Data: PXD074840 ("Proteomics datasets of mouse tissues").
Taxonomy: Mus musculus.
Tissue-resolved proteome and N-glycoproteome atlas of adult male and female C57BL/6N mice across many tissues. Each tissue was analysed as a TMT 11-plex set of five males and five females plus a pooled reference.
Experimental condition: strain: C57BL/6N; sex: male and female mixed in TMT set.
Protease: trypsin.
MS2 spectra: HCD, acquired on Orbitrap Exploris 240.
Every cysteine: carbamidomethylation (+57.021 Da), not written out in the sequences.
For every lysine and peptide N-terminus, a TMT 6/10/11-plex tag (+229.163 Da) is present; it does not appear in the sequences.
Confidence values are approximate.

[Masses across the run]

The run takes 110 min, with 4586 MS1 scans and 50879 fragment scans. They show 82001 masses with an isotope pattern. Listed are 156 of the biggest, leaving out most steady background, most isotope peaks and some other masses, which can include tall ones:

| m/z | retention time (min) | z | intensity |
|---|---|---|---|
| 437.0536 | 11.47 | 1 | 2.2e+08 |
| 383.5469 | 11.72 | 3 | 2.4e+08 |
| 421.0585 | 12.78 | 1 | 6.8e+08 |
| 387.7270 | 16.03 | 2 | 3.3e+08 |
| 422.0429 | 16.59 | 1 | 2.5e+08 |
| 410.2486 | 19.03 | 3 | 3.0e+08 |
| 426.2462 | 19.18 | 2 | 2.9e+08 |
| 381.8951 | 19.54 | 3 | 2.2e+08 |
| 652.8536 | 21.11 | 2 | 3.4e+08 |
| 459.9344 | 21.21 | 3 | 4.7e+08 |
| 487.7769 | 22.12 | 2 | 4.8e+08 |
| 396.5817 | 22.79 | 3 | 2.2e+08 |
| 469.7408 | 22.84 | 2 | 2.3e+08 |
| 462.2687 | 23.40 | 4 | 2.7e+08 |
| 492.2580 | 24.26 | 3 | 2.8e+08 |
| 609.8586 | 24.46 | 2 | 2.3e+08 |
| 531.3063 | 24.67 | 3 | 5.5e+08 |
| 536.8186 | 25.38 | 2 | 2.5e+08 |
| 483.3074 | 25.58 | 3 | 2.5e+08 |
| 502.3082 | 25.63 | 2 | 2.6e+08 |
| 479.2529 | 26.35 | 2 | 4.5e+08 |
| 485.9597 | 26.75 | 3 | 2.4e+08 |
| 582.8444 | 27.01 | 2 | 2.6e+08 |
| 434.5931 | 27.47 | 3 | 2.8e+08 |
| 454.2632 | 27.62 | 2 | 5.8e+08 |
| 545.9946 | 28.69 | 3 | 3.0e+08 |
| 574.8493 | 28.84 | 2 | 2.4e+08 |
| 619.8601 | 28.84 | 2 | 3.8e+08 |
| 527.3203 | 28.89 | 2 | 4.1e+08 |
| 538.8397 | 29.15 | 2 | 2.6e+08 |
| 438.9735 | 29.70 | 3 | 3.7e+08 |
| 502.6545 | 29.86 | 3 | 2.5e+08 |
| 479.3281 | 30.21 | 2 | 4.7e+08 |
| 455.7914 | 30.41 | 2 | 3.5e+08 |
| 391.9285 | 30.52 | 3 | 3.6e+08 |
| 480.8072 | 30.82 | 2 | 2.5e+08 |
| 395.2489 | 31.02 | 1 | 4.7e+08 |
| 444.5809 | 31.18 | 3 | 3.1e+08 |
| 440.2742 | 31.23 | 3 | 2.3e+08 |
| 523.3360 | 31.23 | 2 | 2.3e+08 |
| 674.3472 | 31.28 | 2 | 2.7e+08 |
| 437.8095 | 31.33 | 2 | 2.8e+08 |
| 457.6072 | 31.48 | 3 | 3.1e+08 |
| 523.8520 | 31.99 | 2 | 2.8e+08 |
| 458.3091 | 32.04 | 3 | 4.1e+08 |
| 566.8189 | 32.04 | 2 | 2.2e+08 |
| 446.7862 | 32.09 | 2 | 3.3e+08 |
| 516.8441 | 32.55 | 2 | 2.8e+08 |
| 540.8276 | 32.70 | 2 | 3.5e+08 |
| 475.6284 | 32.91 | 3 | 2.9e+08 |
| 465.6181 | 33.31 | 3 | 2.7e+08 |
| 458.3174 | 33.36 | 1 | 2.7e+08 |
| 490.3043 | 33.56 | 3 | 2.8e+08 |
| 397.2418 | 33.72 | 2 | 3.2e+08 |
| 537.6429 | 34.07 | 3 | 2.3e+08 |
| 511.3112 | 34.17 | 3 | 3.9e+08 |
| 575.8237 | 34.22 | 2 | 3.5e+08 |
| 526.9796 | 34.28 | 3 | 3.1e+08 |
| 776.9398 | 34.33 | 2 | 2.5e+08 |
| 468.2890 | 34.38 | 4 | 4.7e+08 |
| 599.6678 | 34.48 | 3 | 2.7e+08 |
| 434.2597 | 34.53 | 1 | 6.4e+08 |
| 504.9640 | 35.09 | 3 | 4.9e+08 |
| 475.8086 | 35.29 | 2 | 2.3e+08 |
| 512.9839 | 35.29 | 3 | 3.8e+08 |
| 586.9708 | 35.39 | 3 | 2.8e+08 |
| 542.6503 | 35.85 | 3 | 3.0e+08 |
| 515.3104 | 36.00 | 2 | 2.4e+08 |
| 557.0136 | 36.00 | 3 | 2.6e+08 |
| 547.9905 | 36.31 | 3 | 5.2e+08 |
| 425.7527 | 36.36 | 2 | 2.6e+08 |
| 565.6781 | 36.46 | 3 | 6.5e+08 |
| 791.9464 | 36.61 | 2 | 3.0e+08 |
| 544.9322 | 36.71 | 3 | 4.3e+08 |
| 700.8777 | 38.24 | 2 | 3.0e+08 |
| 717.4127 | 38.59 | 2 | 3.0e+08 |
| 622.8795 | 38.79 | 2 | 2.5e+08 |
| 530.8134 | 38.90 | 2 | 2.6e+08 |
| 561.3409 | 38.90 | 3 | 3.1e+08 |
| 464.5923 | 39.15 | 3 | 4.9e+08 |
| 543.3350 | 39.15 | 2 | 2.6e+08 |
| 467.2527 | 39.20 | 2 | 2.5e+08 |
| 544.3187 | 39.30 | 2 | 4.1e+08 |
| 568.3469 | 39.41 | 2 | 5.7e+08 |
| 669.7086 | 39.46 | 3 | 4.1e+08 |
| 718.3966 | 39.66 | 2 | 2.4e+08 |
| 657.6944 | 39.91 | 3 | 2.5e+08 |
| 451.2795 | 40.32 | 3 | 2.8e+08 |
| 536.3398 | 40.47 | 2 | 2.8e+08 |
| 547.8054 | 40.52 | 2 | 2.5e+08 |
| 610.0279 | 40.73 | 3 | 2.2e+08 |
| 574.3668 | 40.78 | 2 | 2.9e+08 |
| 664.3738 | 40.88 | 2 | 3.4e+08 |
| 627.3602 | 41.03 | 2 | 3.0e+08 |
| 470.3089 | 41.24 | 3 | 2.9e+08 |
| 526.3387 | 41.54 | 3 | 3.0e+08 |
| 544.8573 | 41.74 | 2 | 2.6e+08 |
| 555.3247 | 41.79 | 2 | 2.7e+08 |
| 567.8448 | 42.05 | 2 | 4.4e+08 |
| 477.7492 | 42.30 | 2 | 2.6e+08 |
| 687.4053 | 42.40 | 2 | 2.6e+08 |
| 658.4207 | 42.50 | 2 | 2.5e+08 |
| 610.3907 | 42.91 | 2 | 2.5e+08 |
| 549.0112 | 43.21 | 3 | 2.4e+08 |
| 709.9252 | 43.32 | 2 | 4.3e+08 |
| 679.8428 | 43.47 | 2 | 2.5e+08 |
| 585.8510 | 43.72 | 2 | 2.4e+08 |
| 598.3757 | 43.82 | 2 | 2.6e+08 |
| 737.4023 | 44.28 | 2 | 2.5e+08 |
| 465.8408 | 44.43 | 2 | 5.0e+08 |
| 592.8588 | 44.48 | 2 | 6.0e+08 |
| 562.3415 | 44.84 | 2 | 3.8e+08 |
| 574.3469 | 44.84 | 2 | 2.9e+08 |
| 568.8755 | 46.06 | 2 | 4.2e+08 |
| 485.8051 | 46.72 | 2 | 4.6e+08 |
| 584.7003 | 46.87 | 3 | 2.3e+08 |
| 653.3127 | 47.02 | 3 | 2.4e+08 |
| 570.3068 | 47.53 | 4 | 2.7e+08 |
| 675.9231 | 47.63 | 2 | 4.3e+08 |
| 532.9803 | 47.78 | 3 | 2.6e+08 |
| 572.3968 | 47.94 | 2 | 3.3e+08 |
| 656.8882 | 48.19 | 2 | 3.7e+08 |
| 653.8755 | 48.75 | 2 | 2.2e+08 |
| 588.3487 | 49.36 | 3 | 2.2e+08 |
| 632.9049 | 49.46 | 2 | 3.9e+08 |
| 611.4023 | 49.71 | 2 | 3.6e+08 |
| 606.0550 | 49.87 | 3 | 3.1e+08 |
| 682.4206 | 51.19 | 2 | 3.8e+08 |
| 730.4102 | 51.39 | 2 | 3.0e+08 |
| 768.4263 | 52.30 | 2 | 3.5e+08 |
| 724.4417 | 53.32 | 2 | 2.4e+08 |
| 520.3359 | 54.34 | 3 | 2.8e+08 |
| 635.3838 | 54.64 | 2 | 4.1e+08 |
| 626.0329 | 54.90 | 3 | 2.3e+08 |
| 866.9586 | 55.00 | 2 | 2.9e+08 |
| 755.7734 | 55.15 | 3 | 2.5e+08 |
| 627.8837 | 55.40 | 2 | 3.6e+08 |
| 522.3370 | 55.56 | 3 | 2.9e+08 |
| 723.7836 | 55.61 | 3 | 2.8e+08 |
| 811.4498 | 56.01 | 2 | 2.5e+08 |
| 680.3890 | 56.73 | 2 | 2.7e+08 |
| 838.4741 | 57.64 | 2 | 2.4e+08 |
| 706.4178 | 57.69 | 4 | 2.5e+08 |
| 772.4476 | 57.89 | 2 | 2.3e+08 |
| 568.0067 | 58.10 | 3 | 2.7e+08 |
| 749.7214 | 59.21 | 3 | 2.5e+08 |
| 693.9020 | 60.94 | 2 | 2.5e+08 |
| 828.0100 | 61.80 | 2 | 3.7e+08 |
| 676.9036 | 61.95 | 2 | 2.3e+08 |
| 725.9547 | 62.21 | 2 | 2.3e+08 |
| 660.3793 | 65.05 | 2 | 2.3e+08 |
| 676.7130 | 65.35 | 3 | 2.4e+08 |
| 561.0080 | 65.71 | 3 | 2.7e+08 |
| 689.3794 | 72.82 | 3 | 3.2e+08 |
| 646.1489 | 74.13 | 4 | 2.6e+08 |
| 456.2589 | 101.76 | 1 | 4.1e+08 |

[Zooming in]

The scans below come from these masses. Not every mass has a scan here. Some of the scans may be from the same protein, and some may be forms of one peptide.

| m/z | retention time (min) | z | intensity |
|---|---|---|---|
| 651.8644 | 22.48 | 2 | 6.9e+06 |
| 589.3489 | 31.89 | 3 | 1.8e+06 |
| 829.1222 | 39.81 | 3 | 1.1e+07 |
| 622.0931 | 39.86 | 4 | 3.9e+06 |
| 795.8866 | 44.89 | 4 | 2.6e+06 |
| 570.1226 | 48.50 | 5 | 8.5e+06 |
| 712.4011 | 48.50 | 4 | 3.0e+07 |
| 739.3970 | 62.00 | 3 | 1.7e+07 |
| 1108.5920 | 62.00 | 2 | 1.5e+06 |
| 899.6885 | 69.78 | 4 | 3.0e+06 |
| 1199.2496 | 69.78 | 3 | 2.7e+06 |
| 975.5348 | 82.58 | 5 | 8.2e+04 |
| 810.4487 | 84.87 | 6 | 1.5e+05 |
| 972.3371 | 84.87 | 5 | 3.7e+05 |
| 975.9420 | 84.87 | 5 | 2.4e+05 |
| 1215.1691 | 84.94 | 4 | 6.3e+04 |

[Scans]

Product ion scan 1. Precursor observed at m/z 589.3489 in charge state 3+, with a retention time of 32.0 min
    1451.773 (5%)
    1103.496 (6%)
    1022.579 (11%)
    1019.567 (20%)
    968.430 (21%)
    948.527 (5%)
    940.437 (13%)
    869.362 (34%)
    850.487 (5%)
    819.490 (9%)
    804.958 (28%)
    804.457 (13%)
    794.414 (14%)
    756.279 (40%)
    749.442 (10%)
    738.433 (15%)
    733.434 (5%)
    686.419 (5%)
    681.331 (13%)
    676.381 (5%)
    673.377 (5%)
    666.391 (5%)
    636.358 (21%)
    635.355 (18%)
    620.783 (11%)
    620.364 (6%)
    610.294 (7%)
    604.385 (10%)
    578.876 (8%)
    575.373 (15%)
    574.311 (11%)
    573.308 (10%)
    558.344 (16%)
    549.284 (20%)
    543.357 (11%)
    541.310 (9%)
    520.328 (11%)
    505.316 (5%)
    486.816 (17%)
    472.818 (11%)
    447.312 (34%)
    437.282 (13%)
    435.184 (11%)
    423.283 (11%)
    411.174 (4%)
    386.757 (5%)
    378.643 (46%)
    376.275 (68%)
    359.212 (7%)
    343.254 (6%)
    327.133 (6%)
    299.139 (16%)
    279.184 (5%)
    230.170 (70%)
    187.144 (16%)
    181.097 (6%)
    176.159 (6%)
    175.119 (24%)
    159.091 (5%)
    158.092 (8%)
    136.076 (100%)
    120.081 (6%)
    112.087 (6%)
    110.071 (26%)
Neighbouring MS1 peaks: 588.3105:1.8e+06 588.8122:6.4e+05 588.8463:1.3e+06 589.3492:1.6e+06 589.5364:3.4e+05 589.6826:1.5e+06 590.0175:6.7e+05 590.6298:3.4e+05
Proposed peptide: AKNTVIATGGYGR, 0.99
Peak annotations:
- y(1)+ +R, 175.12
- y(6)+, 610.29
- y(7)+ +A, 681.33
- y(8)+ +I, 794.41
- b(3)++ +AKN, 386.76
- b(4)++ +T, 437.28
- b(5)++ +V, 486.82
- b(6)++ +I, 543.36
- b(7)++ +A, 578.88
- b(10)++ +TGG, 686.42
- y(1)-NH3+, 158.09
- Imm-R-NH3, 112.09
- Imm-Y, 136.08
- cleaved tag, 230.17

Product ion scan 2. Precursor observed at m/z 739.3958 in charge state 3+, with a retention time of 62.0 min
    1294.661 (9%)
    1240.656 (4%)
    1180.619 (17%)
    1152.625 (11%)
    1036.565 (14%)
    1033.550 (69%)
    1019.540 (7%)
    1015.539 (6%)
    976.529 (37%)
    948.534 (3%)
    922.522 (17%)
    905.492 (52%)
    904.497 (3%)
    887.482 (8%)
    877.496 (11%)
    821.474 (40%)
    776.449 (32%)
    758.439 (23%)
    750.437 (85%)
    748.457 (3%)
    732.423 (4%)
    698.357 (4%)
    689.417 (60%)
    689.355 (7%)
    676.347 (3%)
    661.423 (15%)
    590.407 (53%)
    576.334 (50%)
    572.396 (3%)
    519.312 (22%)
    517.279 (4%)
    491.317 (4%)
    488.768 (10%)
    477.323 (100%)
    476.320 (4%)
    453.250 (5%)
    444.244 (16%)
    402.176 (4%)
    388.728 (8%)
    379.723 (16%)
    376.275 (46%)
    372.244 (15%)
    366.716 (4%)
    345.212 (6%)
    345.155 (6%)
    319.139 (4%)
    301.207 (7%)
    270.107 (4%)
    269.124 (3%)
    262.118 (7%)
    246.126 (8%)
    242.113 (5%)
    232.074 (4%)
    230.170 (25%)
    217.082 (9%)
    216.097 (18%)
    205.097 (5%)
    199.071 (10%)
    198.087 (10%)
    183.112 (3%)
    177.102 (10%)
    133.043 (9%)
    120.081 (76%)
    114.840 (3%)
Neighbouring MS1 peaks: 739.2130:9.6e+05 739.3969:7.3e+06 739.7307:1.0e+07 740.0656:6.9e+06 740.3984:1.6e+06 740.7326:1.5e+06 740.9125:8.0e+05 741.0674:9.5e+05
Proposed peptide: AAFGLSEAGFNTACLTK, 0.99
Peak annotations:
- y(1)+ +K, 376.28
- y(2)+ +T, 477.32
- y(3)+ +L, 590.41
- y(4)+ +C, 750.44
- y(5)+ +A, 821.47
- y(6)+ +T, 922.52
- y(7)+ +N, 1036.57
- y(9)+ +GF, 1240.66
- b(1)+ +A, 301.21
- b(2)+ +A, 372.24
- b(3)+ +F, 519.31
- b(4)+ +G, 576.33
- b(5)+ +L, 689.42
- b(6)+ +S, 776.45
- b(7)+ +E, 905.49
- b(8)+ +A, 976.53
- b(9)+ +G, 1033.55
- b(10)+ +F, 1180.62
- b(11)+ +N, 1294.66
- y(3)-H2O+, 572.40
- y(4)-H2O+, 732.42
- y(4)-H2O++, 366.72
- y(6)-NH3++, 453.25
- y(7)-NH3+, 1019.54
- b(6)-H2O+, 758.44
- b(7)-H2O+, 887.48
- b(9)-H2O+, 1015.54
- a(3)+, 491.32
- a(5)+, 661.42
- a(6)+, 748.46
- a(7)+, 877.50
- a(8)+, 948.53
- a(10)+, 1152.63
- FG-CO internal, 177.10
- NT-H2O internal, 198.09
- SE-H2O internal, 199.07
- FG internal, 205.10
- NT internal, 216.10
- SE internal, 217.08
- AC internal, 232.07
- FN internal, 262.12
- GFN internal, 319.14
- Imm-F, 120.08
- Imm-C(cam), 133.04
- cleaved tag, 230.17

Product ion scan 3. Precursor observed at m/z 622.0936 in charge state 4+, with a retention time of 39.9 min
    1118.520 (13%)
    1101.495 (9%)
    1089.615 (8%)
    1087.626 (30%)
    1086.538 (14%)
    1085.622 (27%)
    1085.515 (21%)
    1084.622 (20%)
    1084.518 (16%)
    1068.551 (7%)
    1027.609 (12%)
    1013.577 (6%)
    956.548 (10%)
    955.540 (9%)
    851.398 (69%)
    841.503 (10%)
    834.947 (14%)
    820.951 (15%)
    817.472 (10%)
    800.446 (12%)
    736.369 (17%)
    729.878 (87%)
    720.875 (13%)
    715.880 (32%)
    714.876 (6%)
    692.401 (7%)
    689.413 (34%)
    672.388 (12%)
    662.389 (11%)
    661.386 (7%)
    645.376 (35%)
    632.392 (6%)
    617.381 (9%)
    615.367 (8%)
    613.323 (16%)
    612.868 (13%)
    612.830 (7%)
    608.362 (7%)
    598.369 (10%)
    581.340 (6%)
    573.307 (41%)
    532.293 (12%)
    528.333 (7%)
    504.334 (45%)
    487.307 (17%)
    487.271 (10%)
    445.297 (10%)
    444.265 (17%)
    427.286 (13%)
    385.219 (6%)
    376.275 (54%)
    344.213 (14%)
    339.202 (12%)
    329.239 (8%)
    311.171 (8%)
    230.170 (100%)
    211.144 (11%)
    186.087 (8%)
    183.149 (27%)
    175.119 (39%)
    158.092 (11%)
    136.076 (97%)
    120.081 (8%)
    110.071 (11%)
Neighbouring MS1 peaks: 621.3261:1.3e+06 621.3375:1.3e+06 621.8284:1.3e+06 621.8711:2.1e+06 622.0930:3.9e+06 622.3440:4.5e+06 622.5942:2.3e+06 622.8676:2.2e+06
Proposed peptide: VDEYDYSKPIQGQQK, 0.99
Peak annotations:
- y(1)+ +K, 376.28
- y(2)+ +Q, 504.33
- y(3)+ +Q, 632.39
- y(4)+ +G, 689.41
- y(5)+ +Q, 817.47
- y(7)+ +PI, 1027.61
- b(1)+ +V, 329.24
- b(2)+ +D, 444.27
- b(3)+ +E, 573.31
- b(4)+ +Y, 736.37
- b(5)+ +D, 851.40
- b(7)+ +YS, 1101.50
- b(8)++ +K, 729.88
- b(10)++ +PI, 834.95
- y(2)-NH3+, 487.31
- y(3)-NH3+, 615.37
- y(4)-NH3+, 672.39
- y(5)-NH3+, 800.45
- b(8)-H2O++, 720.88
- QG-CO internal, 158.09
- PI-CO internal, 183.15
- QG internal, 186.09
- PI internal, 211.14
- PIQ internal, 339.20
- SK-H2O internal, 427.29
- SK internal, 445.30
- YSK internal, 608.36
- Imm-Y, 136.08
- cleaved tag, 230.17

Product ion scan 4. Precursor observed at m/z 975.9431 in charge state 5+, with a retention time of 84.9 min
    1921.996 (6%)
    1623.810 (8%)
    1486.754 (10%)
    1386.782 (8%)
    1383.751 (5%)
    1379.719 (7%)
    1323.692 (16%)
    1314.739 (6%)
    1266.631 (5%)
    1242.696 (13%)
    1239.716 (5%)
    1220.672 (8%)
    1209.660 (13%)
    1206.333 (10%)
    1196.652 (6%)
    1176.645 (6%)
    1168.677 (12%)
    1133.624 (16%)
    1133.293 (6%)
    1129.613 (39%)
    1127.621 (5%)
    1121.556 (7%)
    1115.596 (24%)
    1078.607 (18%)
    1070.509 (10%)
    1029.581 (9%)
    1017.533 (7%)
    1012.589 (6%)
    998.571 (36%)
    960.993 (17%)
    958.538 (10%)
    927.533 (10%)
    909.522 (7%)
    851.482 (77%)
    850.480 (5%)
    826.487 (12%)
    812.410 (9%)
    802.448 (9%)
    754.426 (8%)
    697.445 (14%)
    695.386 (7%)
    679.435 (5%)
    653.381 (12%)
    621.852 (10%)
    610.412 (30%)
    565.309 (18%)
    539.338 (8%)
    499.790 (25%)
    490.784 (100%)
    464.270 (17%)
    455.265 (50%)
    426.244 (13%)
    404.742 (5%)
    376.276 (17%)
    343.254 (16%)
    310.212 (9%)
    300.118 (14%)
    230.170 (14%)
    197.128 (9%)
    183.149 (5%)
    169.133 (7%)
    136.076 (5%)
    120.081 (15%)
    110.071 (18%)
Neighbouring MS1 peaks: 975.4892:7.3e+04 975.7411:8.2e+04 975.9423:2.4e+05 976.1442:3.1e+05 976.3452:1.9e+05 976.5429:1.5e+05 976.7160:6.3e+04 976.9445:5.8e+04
Proposed peptide: LPGISETAMIFAGVDVTKEP[Oxidation]IPVLPTVHYNMGGIPTNYK picked at isotope +2, 0.65; else LPGISETAMIFAGVDVTKEPIP[Oxidation]VLPTVHYNMGGIPTNYK picked at isotope +2, 0.25
Peak annotations for the first candidate:
- y(1)+ +K, 376.28
- y(2)+ +Y, 539.34
- y(3)+ +N, 653.38
- y(4)+ +T, 754.43
- y(5)+ +P, 851.48
- y(5)++, 426.24
- y(8)+ +GGI, 1078.61
- y(10)+ +NM, 1323.69
- y(11)+ +Y, 1486.75
- y(12)+ +H, 1623.81
- y(12)++, 812.41
- y(15)++ +PTV, 960.99
- y(16)++ +L, 1017.53
- y(18)++ +PV, 1115.60
- b(1)+ +L, 343.25
- b(4)+ +PGI, 610.41
- b(5)+ +S, 697.45
- b(6)+ +E, 826.49
- b(7)+ +T, 927.53
- b(8)+ +A, 998.57
- b(9)+ +M, 1129.61
- b(10)+ +I, 1242.70
- b(5)-H2O+, 679.44
- b(7)-H2O+, 909.52
- PV-CO internal, 169.13
- PV internal, 197.13
- IPV internal, 310.21
- Imm-H, 110.07
- Imm-F, 120.08
- Imm-Y, 136.08
- cleaved tag, 230.17

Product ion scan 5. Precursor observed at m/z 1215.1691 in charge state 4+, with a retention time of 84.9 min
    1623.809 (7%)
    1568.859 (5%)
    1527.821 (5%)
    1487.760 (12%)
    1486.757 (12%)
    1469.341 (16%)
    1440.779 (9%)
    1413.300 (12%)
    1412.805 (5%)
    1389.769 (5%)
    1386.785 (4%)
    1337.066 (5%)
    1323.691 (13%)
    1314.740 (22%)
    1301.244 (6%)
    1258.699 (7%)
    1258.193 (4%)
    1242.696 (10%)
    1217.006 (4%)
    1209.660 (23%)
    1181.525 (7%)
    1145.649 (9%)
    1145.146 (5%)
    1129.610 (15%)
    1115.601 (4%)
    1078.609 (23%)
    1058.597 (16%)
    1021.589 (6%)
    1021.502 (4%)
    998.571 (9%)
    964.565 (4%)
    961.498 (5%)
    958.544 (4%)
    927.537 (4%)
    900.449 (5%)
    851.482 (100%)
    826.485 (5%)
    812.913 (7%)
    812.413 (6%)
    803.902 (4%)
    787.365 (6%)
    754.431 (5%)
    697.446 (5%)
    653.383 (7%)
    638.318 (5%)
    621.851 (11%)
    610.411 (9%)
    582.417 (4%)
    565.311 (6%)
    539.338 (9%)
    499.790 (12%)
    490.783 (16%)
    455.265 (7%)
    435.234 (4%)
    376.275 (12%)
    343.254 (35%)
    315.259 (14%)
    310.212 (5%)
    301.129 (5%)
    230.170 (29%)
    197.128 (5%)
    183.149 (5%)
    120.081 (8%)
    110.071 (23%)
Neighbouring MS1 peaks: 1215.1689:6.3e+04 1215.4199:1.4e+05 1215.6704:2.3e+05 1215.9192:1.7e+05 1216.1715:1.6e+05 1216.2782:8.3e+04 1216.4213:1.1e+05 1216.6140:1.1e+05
Proposed peptide: LPGISETAMIFAGVDVTKEPIPVLPTVHYNMGGIPTNYK, 0.99
Peak annotations:
- y(1)+ +K, 376.28
- y(2)+ +Y, 539.34
- y(3)+ +N, 653.38
- y(4)+ +T, 754.43
- y(5)+ +P, 851.48
- y(6)+ +I, 964.57
- y(7)+ +G, 1021.59
- y(8)+ +G, 1078.61
- y(9)+ +M, 1209.66
- y(10)+ +N, 1323.69
- y(11)+ +Y, 1486.76
- y(12)+ +H, 1623.81
- y(12)++, 812.41
- y(18)++, 1115.60
- b(1)+ +L, 343.25
- b(4)+ +PGI, 610.41
- b(5)+ +S, 697.45
- b(6)+ +E, 826.49
- b(7)+ +T, 927.54
- b(8)+ +A, 998.57
- b(9)+ +M, 1129.61
- b(10)+ +I, 1242.70
- b(11)+ +F, 1389.77
- b(18)++, 1145.15
- b(20)++ +EP, 1258.19
- b(21)++ +I, 1314.74
- b(23)++ +PV, 1412.81
- b(24)++ +L, 1469.34
- b(30)+++, 1217.01
- y(12)-NH3++, 803.90
- a(1)+, 315.26
- a(4)+, 582.42
- PV internal, 197.13
- HY internal, 301.13
- IPV internal, 310.21
- PTVH internal, 435.23
- Imm-H, 110.07
- Imm-F, 120.08
- cleaved tag, 230.17
- y(12)++ isotope, 812.91
- b(18)++ isotope, 1145.65
- b(20)++ isotope, 1258.70
- b(23)++ isotope, 1413.30
- y(11)+ isotope, 1487.76

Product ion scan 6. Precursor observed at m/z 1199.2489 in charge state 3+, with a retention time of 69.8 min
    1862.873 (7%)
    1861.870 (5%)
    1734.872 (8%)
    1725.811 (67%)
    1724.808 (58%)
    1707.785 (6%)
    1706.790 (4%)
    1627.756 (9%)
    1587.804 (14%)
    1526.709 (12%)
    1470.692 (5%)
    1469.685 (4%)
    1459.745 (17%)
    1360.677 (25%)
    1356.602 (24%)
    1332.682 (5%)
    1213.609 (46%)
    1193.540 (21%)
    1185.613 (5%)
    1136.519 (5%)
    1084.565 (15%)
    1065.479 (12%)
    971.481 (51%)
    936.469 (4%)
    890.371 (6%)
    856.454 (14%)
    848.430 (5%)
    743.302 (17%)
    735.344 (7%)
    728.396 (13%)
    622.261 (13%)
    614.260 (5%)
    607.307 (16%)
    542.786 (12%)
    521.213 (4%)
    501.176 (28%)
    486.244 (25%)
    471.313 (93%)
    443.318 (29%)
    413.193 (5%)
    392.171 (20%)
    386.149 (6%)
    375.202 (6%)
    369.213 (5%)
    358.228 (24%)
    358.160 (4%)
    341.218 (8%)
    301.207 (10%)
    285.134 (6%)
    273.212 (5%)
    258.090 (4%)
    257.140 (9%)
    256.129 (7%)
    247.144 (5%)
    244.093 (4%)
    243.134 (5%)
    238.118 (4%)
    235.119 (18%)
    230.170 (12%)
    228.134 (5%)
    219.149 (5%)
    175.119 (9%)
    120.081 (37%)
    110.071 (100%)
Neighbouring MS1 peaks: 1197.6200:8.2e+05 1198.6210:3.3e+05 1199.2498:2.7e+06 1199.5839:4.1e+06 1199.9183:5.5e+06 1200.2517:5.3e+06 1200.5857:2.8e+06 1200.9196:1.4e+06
Proposed peptide: AGLPCQDLEFVQFHPTGIYGAGCLITEGCR, 0.99
Peak annotations:
- y(1)+ +R, 175.12
- y(3)+ +GC, 392.17
- y(4)+ +E, 521.21
- y(5)+ +T, 622.26
- y(6)+ +I, 735.34
- y(7)+ +L, 848.43
- y(9)+ +GC, 1065.48
- y(10)+ +A, 1136.52
- y(11)+ +G, 1193.54
- y(12)+ +Y, 1356.60
- y(13)+ +I, 1469.69
- y(14)+ +G, 1526.71
- y(15)+ +T, 1627.76
- y(16)+ +P, 1724.81
- y(17)+ +H, 1861.87
- b(1)+ +A, 301.21
- b(2)+ +G, 358.23
- b(3)+ +L, 471.31
- b(5)+ +PC, 728.40
- b(6)+ +Q, 856.45
- b(7)+ +D, 971.48
- b(8)+ +L, 1084.57
- b(9)+ +E, 1213.61
- b(10)+ +F, 1360.68
- b(11)+ +V, 1459.75
- b(12)+ +Q, 1587.80
- b(13)+ +F, 1734.87
- b(14)++ +H, 936.47
- y(16)-H2O+, 1706.79
- y(16)-NH3+, 1707.79
- a(1)+, 273.21
- a(3)+, 443.32
- a(9)+, 1185.61
- a(10)+, 1332.68
- FV-CO internal, 219.15
- VQ internal, 228.13
- HP internal, 235.12
- PTG-H2O internal, 238.12
- LE internal, 243.13
- QD internal, 244.09
- FV internal, 247.14
- PTG internal, 256.13
- FH-CO internal, 257.14
- PC internal, 258.09
- FH internal, 285.13
- DLE internal, 358.16
- PTGI internal, 369.21
- FVQ internal, 375.20
- PCQ internal, 386.15
- QFH internal, 413.19
- PCQD internal, 501.18
- PCQDL internal, 614.26
- PCQDLE internal, 743.30
- Imm-H, 110.07
- Imm-F, 120.08
- cleaved tag, 230.17
- y(13)+ isotope, 1470.69
- y(16)+ isotope, 1725.81
- y(17)+ isotope, 1862.87

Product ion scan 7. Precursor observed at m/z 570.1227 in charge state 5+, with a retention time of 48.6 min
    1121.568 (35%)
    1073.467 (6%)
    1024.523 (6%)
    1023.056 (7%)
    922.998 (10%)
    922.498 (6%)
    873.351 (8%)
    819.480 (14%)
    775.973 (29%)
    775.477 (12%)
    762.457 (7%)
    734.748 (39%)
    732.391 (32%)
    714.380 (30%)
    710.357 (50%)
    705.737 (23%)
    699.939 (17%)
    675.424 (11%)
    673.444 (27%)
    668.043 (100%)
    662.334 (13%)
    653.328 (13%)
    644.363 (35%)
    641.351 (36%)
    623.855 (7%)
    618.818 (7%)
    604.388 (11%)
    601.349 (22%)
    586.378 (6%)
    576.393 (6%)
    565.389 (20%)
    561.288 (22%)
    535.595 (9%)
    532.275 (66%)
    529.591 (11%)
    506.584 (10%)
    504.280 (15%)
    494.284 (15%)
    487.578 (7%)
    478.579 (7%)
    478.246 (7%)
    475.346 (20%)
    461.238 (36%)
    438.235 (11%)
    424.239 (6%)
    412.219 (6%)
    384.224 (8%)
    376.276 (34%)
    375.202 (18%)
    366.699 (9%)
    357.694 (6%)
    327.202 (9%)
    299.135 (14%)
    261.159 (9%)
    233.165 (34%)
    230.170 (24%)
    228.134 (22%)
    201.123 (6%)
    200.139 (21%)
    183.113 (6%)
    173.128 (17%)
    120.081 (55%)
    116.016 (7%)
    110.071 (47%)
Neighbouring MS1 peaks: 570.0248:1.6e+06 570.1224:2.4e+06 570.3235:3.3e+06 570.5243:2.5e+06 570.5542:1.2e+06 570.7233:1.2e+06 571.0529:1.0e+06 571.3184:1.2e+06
Proposed peptide: ACALSIAESCRPGDKVPSIK, 0.99
Peak annotations:
- y(1)+ +K, 376.28
- y(3)+ +SI, 576.39
- y(4)+ +P, 673.44
- y(6)++ +KV, 565.39
- y(9)++ +PGD, 699.94
- y(12)+++ +SCR, 601.35
- y(13)+++ +E, 644.36
- y(14)+++ +A, 668.04
- y(15)+++ +I, 705.74
- y(16)+++ +S, 734.75
- b(2)+ +AC, 461.24
- b(3)+ +A, 532.28
- b(5)+ +LS, 732.39
- b(5)-H2O+, 714.38
- a(3)+, 504.28
- LS-CO internal, 173.13
- LS-H2O internal, 183.11
- LS internal, 201.12
- cleaved tag, 230.17

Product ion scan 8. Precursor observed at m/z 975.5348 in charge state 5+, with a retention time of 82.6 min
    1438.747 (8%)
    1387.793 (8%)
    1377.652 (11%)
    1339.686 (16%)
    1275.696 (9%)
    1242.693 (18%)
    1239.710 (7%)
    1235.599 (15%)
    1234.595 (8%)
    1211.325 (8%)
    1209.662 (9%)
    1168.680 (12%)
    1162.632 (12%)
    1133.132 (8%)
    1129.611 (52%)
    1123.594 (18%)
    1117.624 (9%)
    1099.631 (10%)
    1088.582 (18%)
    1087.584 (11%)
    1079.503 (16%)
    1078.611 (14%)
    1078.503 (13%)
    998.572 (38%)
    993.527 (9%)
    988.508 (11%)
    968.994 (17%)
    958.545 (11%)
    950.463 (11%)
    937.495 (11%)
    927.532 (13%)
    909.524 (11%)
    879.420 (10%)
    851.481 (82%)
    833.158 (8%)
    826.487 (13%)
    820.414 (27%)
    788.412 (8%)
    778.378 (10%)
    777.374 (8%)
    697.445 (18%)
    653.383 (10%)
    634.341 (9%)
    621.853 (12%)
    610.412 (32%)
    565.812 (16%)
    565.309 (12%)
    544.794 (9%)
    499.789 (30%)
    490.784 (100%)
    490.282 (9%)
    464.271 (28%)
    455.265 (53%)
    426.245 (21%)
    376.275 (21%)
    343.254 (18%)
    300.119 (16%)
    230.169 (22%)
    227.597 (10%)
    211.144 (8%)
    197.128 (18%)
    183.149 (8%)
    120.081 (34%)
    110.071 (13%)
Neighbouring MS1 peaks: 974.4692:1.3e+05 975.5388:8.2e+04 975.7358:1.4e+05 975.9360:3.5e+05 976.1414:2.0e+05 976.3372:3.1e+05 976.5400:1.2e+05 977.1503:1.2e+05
Compared with scan 5, the neutral mass is about 15.99 Da heavier. Recurring here: scan 5's b(7)+, b(8)+, b(9)+, b(10)+, y(1)+, y(3)+, y(5)+ and y(8)+. Moved by the same mass, divided by the ion's charge: scan 5's y(10)+ to 1339.69, y(12)++ to 820.41, y(18)++ to 1123.59.
Proposed peptide: LPGISETAMIFAGVDVTKEPIPVLPTVHYNM[Oxidation]GGIPTNYK, 0.90
Peak annotations:
- y(1)+ +K, 376.28
- y(3)+ +NY, 653.38
- y(5)+ +PT, 851.48
- y(5)++, 426.25
- y(8)+ +GGI, 1078.61
- y(10)+ +NM[Oxidation], 1339.69
- y(12)++ +HY, 820.41
- y(15)++ +PTV, 968.99
- y(18)++ +PVL, 1123.59
- y(29)+++, 1211.33
- b(1)+ +L, 343.25
- b(4)+ +PGI, 610.41
- b(5)+ +S, 697.45
- b(6)+ +E, 826.49
- b(7)+ +T, 927.53
- b(8)+ +A, 998.57
- b(9)+ +M, 1129.61
- b(10)+ +I, 1242.69
- b(19)++, 1209.66
- y(10)-CH4SO+, 1275.70
- y(11)-CH4SO+, 1438.75
- y(12)-CH4SO++, 788.41
- b(7)-H2O+, 909.52
- PI-CO internal, 183.15
- PV internal, 197.13
- PI internal, 211.14
- Imm-H, 110.07
- Imm-F, 120.08
- cleaved tag, 230.17

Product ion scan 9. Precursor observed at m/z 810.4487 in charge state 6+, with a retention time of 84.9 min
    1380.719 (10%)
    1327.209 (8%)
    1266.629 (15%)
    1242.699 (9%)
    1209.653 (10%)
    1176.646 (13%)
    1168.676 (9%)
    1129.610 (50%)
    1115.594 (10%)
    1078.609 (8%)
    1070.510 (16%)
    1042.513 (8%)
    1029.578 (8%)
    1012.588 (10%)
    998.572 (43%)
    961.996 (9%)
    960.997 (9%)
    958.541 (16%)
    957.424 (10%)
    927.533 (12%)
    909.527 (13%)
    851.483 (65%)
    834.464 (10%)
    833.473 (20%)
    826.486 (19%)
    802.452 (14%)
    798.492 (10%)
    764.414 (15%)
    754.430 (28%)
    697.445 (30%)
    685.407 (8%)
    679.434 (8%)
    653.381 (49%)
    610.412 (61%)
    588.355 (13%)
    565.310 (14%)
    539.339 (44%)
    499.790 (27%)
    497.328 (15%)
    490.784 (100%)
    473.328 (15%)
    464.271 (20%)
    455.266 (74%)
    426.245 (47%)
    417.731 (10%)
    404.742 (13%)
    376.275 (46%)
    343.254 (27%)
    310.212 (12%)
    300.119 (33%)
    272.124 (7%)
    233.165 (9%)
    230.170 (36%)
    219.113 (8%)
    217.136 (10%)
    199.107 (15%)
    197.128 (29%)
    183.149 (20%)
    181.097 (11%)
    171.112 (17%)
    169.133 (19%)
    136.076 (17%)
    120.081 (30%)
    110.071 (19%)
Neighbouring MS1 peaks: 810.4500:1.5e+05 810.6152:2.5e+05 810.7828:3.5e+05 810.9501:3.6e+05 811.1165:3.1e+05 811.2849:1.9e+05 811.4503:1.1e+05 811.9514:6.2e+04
The same neutral mass as scan 5, at another charge and at about the same time. Shared peaks include scan 5's y(1)+, y(2)+, y(3)+, y(4)+, y(5)+, y(8)+, y(9)+ and y(18)++.
Proposed peptide: LPGISETAMIFAGVDVTKEPIPVLPTVHYNMGGIPTNYK, 0.90
Peak annotations:
- y(1)+ +K, 376.28
- y(2)+ +Y, 539.34
- y(3)+ +N, 653.38
- y(4)+ +T, 754.43
- y(5)+ +P, 851.48
- y(5)++, 426.25
- y(8)+ +GGI, 1078.61
- y(9)+ +M, 1209.65
- y(15)++, 961.00
- y(18)++ +PVL, 1115.59
- b(1)+ +L, 343.25
- b(3)+ +PG, 497.33
- b(4)+ +I, 610.41
- b(5)+ +S, 697.45
- b(6)+ +E, 826.49
- b(7)+ +T, 927.53
- b(8)+ +A, 998.57
- b(9)+ +M, 1129.61
- b(10)+ +I, 1242.70
- y(5)-H2O+, 833.47
- y(5)-NH3++, 417.73
- b(5)-H2O+, 679.43
- b(7)-H2O+, 909.53
- a(6)+, 798.49
- PV-CO internal, 169.13
- GI internal, 171.11
- PT-H2O internal, 181.10
- PV internal, 197.13
- PT internal, 199.11
- FA internal, 219.11
- GVD internal, 272.12
- IPV internal, 310.21
- TKE internal, 588.36
- TKEP internal, 685.41
- Imm-H, 110.07
- Imm-F, 120.08
- Imm-Y, 136.08
- cleaved tag, 230.17

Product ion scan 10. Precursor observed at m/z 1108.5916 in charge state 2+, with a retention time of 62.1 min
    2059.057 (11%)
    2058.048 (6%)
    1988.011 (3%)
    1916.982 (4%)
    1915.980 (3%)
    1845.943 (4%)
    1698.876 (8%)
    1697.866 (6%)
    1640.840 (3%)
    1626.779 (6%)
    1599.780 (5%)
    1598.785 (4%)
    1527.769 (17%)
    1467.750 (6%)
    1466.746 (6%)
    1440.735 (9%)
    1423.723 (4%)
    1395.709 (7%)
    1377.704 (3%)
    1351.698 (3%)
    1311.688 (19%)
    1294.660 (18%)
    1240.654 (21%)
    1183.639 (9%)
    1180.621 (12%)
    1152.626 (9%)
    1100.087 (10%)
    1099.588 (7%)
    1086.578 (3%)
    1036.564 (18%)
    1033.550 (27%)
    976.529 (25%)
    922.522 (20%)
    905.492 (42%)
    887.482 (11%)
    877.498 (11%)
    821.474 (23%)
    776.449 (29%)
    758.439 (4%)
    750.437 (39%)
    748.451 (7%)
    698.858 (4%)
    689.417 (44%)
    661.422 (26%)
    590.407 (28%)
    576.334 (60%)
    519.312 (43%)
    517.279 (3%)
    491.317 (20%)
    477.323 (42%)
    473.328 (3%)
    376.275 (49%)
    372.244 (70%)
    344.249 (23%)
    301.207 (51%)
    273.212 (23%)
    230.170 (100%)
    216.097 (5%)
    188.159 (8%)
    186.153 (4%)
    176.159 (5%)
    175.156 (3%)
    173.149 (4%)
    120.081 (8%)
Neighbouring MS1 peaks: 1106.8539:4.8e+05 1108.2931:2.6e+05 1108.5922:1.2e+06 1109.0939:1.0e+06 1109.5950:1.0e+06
Same neutral mass as scan 2, at another charge and at about the same time. Shared peaks include scan 2's y(1)+, y(2)+, y(3)+, y(4)+, y(5)+, y(6)+, y(7)+ and y(9)+.
Proposed peptide: AAFGLSEAGFNTACLTK, 0.99
Peak annotations:
- y(1)+ +K, 376.28
- y(2)+ +T, 477.32
- y(3)+ +L, 590.41
- y(4)+ +C, 750.44
- y(5)+ +A, 821.47
- y(6)+ +T, 922.52
- y(7)+ +N, 1036.56
- y(8)+ +F, 1183.64
- y(9)+ +G, 1240.65
- y(10)+ +A, 1311.69
- y(11)+ +E, 1440.74
- y(12)+ +S, 1527.77
- y(13)+ +L, 1640.84
- y(14)+ +G, 1697.87
- y(16)+ +AF, 1915.98
- b(1)+ +A, 301.21
- b(2)+ +A, 372.24
- b(3)+ +F, 519.31
- b(4)+ +G, 576.33
- b(5)+ +L, 689.42
- b(6)+ +S, 776.45
- b(7)+ +E, 905.49
- b(8)+ +A, 976.53
- b(9)+ +G, 1033.55
- b(10)+ +F, 1180.62
- b(11)+ +N, 1294.66
- b(12)+ +T, 1395.71
- b(13)+ +A, 1466.75
- b(14)+ +C, 1626.78
- b(6)-H2O+, 758.44
- b(7)-H2O+, 887.48
- b(12)-H2O+, 1377.70
- a(1)+, 273.21
- a(2)+, 344.25
- a(3)+, 491.32
- a(5)+, 661.42
- a(6)+, 748.45
- a(7)+, 877.50
- a(10)+, 1152.63
- a(14)+, 1598.79
- precursor-H2O++, 1099.59
- precursor-NH3++, 1100.09
- NT internal, 216.10
- Imm-F, 120.08
- cleaved tag, 230.17
- b(13)+ isotope, 1467.75
- a(14)+ isotope, 1599.78
- y(14)+ isotope, 1698.88
- y(16)+ isotope, 1916.98

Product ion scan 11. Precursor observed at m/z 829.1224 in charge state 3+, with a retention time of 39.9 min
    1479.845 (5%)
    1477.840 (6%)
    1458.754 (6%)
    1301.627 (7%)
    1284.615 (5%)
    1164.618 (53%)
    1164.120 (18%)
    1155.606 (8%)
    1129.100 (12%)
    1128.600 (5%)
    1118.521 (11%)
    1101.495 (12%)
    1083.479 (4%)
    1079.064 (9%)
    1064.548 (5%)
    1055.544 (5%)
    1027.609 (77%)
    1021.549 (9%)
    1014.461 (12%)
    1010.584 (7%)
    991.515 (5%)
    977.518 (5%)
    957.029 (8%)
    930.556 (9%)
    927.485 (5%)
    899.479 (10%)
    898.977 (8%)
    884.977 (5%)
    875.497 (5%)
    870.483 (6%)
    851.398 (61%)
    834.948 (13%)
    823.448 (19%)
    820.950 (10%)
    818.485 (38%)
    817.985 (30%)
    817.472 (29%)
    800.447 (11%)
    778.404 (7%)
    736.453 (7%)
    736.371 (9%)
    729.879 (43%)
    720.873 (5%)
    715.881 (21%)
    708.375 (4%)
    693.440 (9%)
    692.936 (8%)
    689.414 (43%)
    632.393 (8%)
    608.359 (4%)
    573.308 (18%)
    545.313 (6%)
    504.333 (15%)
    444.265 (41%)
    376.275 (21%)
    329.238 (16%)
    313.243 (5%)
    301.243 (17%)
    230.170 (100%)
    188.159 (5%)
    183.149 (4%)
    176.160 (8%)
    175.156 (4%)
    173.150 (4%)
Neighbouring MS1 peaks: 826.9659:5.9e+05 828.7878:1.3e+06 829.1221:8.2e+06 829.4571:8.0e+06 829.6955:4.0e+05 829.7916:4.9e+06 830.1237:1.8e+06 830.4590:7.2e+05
Same neutral mass as scan 3, in a different charge state and at about the same time. Shared peaks include that scan's b(8)++, b(10)++, y(1)+, y(2)+, y(3)+, y(4)+, y(5)+ and y(7)+.
Proposed peptide: VDEYDYSKPIQGQQK, 0.99
Peak annotations:
- y(1)+ +K, 376.28
- y(2)+ +Q, 504.33
- y(3)+ +Q, 632.39
- y(4)+ +G, 689.41
- y(5)+ +Q, 817.47
- y(6)+ +I, 930.56
- y(7)+ +P, 1027.61
- y(8)++ +K, 692.94
- y(9)++ +S, 736.45
- y(10)++ +Y, 817.99
- y(11)++ +D, 875.50
- y(12)++ +Y, 957.03
- y(13)++ +E, 1021.55
- y(14)++ +D, 1079.06
- b(1)+ +V, 329.24
- b(2)+ +D, 444.27
- b(3)+ +E, 573.31
- b(4)+ +Y, 736.37
- b(5)+ +D, 851.40
- b(6)+ +Y, 1014.46
- b(7)+ +S, 1101.50
- b(8)+ +K, 1458.75
- b(8)++, 729.88
- b(9)++ +P, 778.40
- b(10)++ +I, 834.95
- b(11)++ +Q, 898.98
- b(12)++ +G, 927.49
- b(13)++ +Q, 991.52
- b(14)++ +Q, 1055.54
- y(5)-NH3+, 800.45
- y(7)-NH3+, 1010.58
- b(7)-H2O+, 1083.48
- b(8)-H2O++, 720.87
- a(1)+, 301.24
- a(3)+, 545.31
- a(4)+, 708.38
- precursor-NH3+++, 823.45
- YSK internal, 608.36
- cleaved tag, 230.17
- y(8)++ isotope, 693.44
- y(10)++ isotope, 818.49
- b(11)++ isotope, 899.48

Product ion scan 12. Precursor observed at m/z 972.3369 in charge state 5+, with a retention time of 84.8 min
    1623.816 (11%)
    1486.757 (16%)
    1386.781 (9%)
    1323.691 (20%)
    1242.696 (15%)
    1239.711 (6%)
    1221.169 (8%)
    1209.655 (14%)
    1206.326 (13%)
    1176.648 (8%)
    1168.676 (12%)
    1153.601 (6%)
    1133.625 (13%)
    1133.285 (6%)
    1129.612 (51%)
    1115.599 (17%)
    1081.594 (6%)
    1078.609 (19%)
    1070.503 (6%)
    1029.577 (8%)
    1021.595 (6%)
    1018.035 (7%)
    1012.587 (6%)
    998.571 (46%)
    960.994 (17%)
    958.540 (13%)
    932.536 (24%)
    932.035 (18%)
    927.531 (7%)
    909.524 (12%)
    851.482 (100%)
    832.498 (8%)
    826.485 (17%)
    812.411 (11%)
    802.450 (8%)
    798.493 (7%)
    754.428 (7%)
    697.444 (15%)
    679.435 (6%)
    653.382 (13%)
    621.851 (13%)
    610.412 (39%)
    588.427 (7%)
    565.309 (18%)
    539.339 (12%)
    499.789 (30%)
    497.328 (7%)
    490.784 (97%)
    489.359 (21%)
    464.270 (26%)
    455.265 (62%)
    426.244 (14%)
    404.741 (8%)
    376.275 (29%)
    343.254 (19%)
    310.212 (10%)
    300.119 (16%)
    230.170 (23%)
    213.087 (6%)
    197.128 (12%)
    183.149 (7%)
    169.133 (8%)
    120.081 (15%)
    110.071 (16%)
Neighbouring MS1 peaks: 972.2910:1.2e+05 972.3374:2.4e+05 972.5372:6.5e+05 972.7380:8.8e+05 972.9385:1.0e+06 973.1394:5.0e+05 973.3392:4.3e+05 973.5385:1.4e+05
The same neutral mass as scan 9, at another charge and at about the same time. The peaks in common include scan 9's y(3)+, y(4)+, y(5)+, y(5)++, y(8)+, y(9)+, y(15)++ and y(18)++.
Proposed peptide: LPGISETAMIFAGVDVTKEPIPVLPTVHYNMGGIPTNYK, 0.99
Peak annotations:
- y(1)+ +K, 376.28
- y(2)+ +Y, 539.34
- y(3)+ +N, 653.38
- y(4)+ +T, 754.43
- y(5)+ +P, 851.48
- y(5)++, 426.24
- y(7)+ +GI, 1021.60
- y(8)+ +G, 1078.61
- y(9)+ +M, 1209.66
- y(10)+ +N, 1323.69
- y(11)+ +Y, 1486.76
- y(12)+ +H, 1623.82
- y(12)++, 812.41
- y(15)++ +PTV, 960.99
- y(18)++ +PVL, 1115.60
- y(27)+++, 1133.29
- b(1)+ +L, 343.25
- b(3)+ +PG, 497.33
- b(4)+ +I, 610.41
- b(5)+ +S, 697.44
- b(6)+ +E, 826.49
- b(7)+ +T, 927.53
- b(8)+ +A, 998.57
- b(9)+ +M, 1129.61
- b(10)+ +I, 1242.70
- b(5)-H2O+, 679.44
- b(7)-H2O+, 909.52
- a(6)+, 798.49
- PV-CO internal, 169.13
- PV internal, 197.13
- IPV internal, 310.21
- Imm-H, 110.07
- Imm-F, 120.08
- cleaved tag, 230.17
- y(27)+++ isotope, 1133.63

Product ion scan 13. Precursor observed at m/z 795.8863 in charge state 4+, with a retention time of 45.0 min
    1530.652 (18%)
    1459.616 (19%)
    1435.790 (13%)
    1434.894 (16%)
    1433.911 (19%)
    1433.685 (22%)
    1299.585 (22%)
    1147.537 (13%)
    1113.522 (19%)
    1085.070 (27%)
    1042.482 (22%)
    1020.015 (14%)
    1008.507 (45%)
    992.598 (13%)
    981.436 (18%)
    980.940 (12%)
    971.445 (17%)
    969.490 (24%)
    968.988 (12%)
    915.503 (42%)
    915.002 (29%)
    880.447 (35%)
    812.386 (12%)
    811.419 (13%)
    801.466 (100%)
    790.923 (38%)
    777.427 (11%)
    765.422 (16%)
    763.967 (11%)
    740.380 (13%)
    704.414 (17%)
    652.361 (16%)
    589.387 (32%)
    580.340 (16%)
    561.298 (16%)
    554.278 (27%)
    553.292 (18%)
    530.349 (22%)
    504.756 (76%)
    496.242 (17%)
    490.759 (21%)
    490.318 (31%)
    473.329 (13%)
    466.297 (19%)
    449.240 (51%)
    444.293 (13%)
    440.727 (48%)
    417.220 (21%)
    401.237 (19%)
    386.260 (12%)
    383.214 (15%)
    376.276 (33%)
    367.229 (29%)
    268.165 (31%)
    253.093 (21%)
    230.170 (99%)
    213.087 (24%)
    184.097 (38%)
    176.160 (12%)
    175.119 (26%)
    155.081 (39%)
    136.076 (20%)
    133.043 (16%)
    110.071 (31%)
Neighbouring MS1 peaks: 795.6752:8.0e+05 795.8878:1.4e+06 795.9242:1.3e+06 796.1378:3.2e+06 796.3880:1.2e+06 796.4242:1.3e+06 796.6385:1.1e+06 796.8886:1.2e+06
Proposed peptide: HVNGQDQIVPGLYACGEAACASVHGANR, 0.99
Peak annotations:
- y(1)+ +R, 175.12
- y(4)+ +GAN, 417.22
- y(5)+ +H, 554.28
- y(7)+ +SV, 740.38
- y(8)+ +A, 811.42
- y(9)+ +C, 971.45
- y(10)+ +A, 1042.48
- y(11)+ +A, 1113.52
- y(13)+ +GE, 1299.59
- y(14)+ +C, 1459.62
- y(15)+ +A, 1530.65
- y(19)++, 980.94
- b(1)+ +H, 367.23
- b(2)+ +V, 466.30
- b(3)+ +N, 580.34
- b(5)+ +GQ, 765.42
- b(5)++, 383.21
- b(6)+ +D, 880.45
- b(6)++, 440.73
- b(7)+ +Q, 1008.51
- b(7)++, 504.76
- b(8)++ +I, 561.30
- b(7)-NH3++, 496.24
- PGL internal, 268.17
- Imm-H, 110.07
- Imm-C(cam), 133.04
- Imm-Y, 136.08
- cleaved tag, 230.17
- y(19)++ isotope, 981.44

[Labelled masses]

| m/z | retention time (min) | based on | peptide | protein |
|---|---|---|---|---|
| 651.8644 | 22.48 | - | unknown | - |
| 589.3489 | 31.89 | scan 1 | AKNTVIATGGYGR | Sdha |
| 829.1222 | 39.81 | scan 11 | VDEYDYSKPIQGQQK | Sdha |
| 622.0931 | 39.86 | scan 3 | VDEYDYSKPIQGQQK | Sdha |
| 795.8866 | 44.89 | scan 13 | HVNGQDQIVPGLYACGEAACASVHGANR | Sdha |
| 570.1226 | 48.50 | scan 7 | ACALSIAESCRPGDKVPSIK | Sdha |
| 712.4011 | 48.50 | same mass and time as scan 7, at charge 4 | ACALSIAESCRPGDKVPSIK | Sdha |
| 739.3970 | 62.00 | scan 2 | AAFGLSEAGFNTACLTK | Sdha |
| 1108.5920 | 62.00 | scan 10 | AAFGLSEAGFNTACLTK | Sdha |
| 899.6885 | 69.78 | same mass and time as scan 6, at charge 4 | AGLPCQDLEFVQFHPTGIYGAGCLITEGCR | Sdha |
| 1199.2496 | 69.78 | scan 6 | AGLPCQDLEFVQFHPTGIYGAGCLITEGCR | Sdha |
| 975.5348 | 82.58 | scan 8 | LPGISETAMIFAGVDVTKEPIPVLPTVHYNM[Oxidation]GGIPTNYK | Sdha |
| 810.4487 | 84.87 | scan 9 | LPGISETAMIFAGVDVTKEPIPVLPTVHYNMGGIPTNYK | Sdha |
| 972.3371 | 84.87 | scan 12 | LPGISETAMIFAGVDVTKEPIPVLPTVHYNMGGIPTNYK | Sdha |
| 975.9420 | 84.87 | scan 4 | LPGISETAMIFAGVDVTKEP[Oxidation]IPVLPTVHYNMGGIPTNYK picked at isotope +2 (site uncertain) | Sdha |
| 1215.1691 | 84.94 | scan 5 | LPGISETAMIFAGVDVTKEPIPVLPTVHYNMGGIPTNYK | Sdha |

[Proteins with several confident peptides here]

- Scans 1, 2, 3, 4, 5, 6, 7, 8, 9, 10, 11, 12 and 13: 7 peptides of Succinate dehydrogenase [ubiquinone] flavoprotein subunit, mitochondrial (Sdha, Q8K2B3). These scans cover residues 76-92, 249-261, 283-312, 380-418, 424-451, 466-485 and 601-615 of its 664 residues.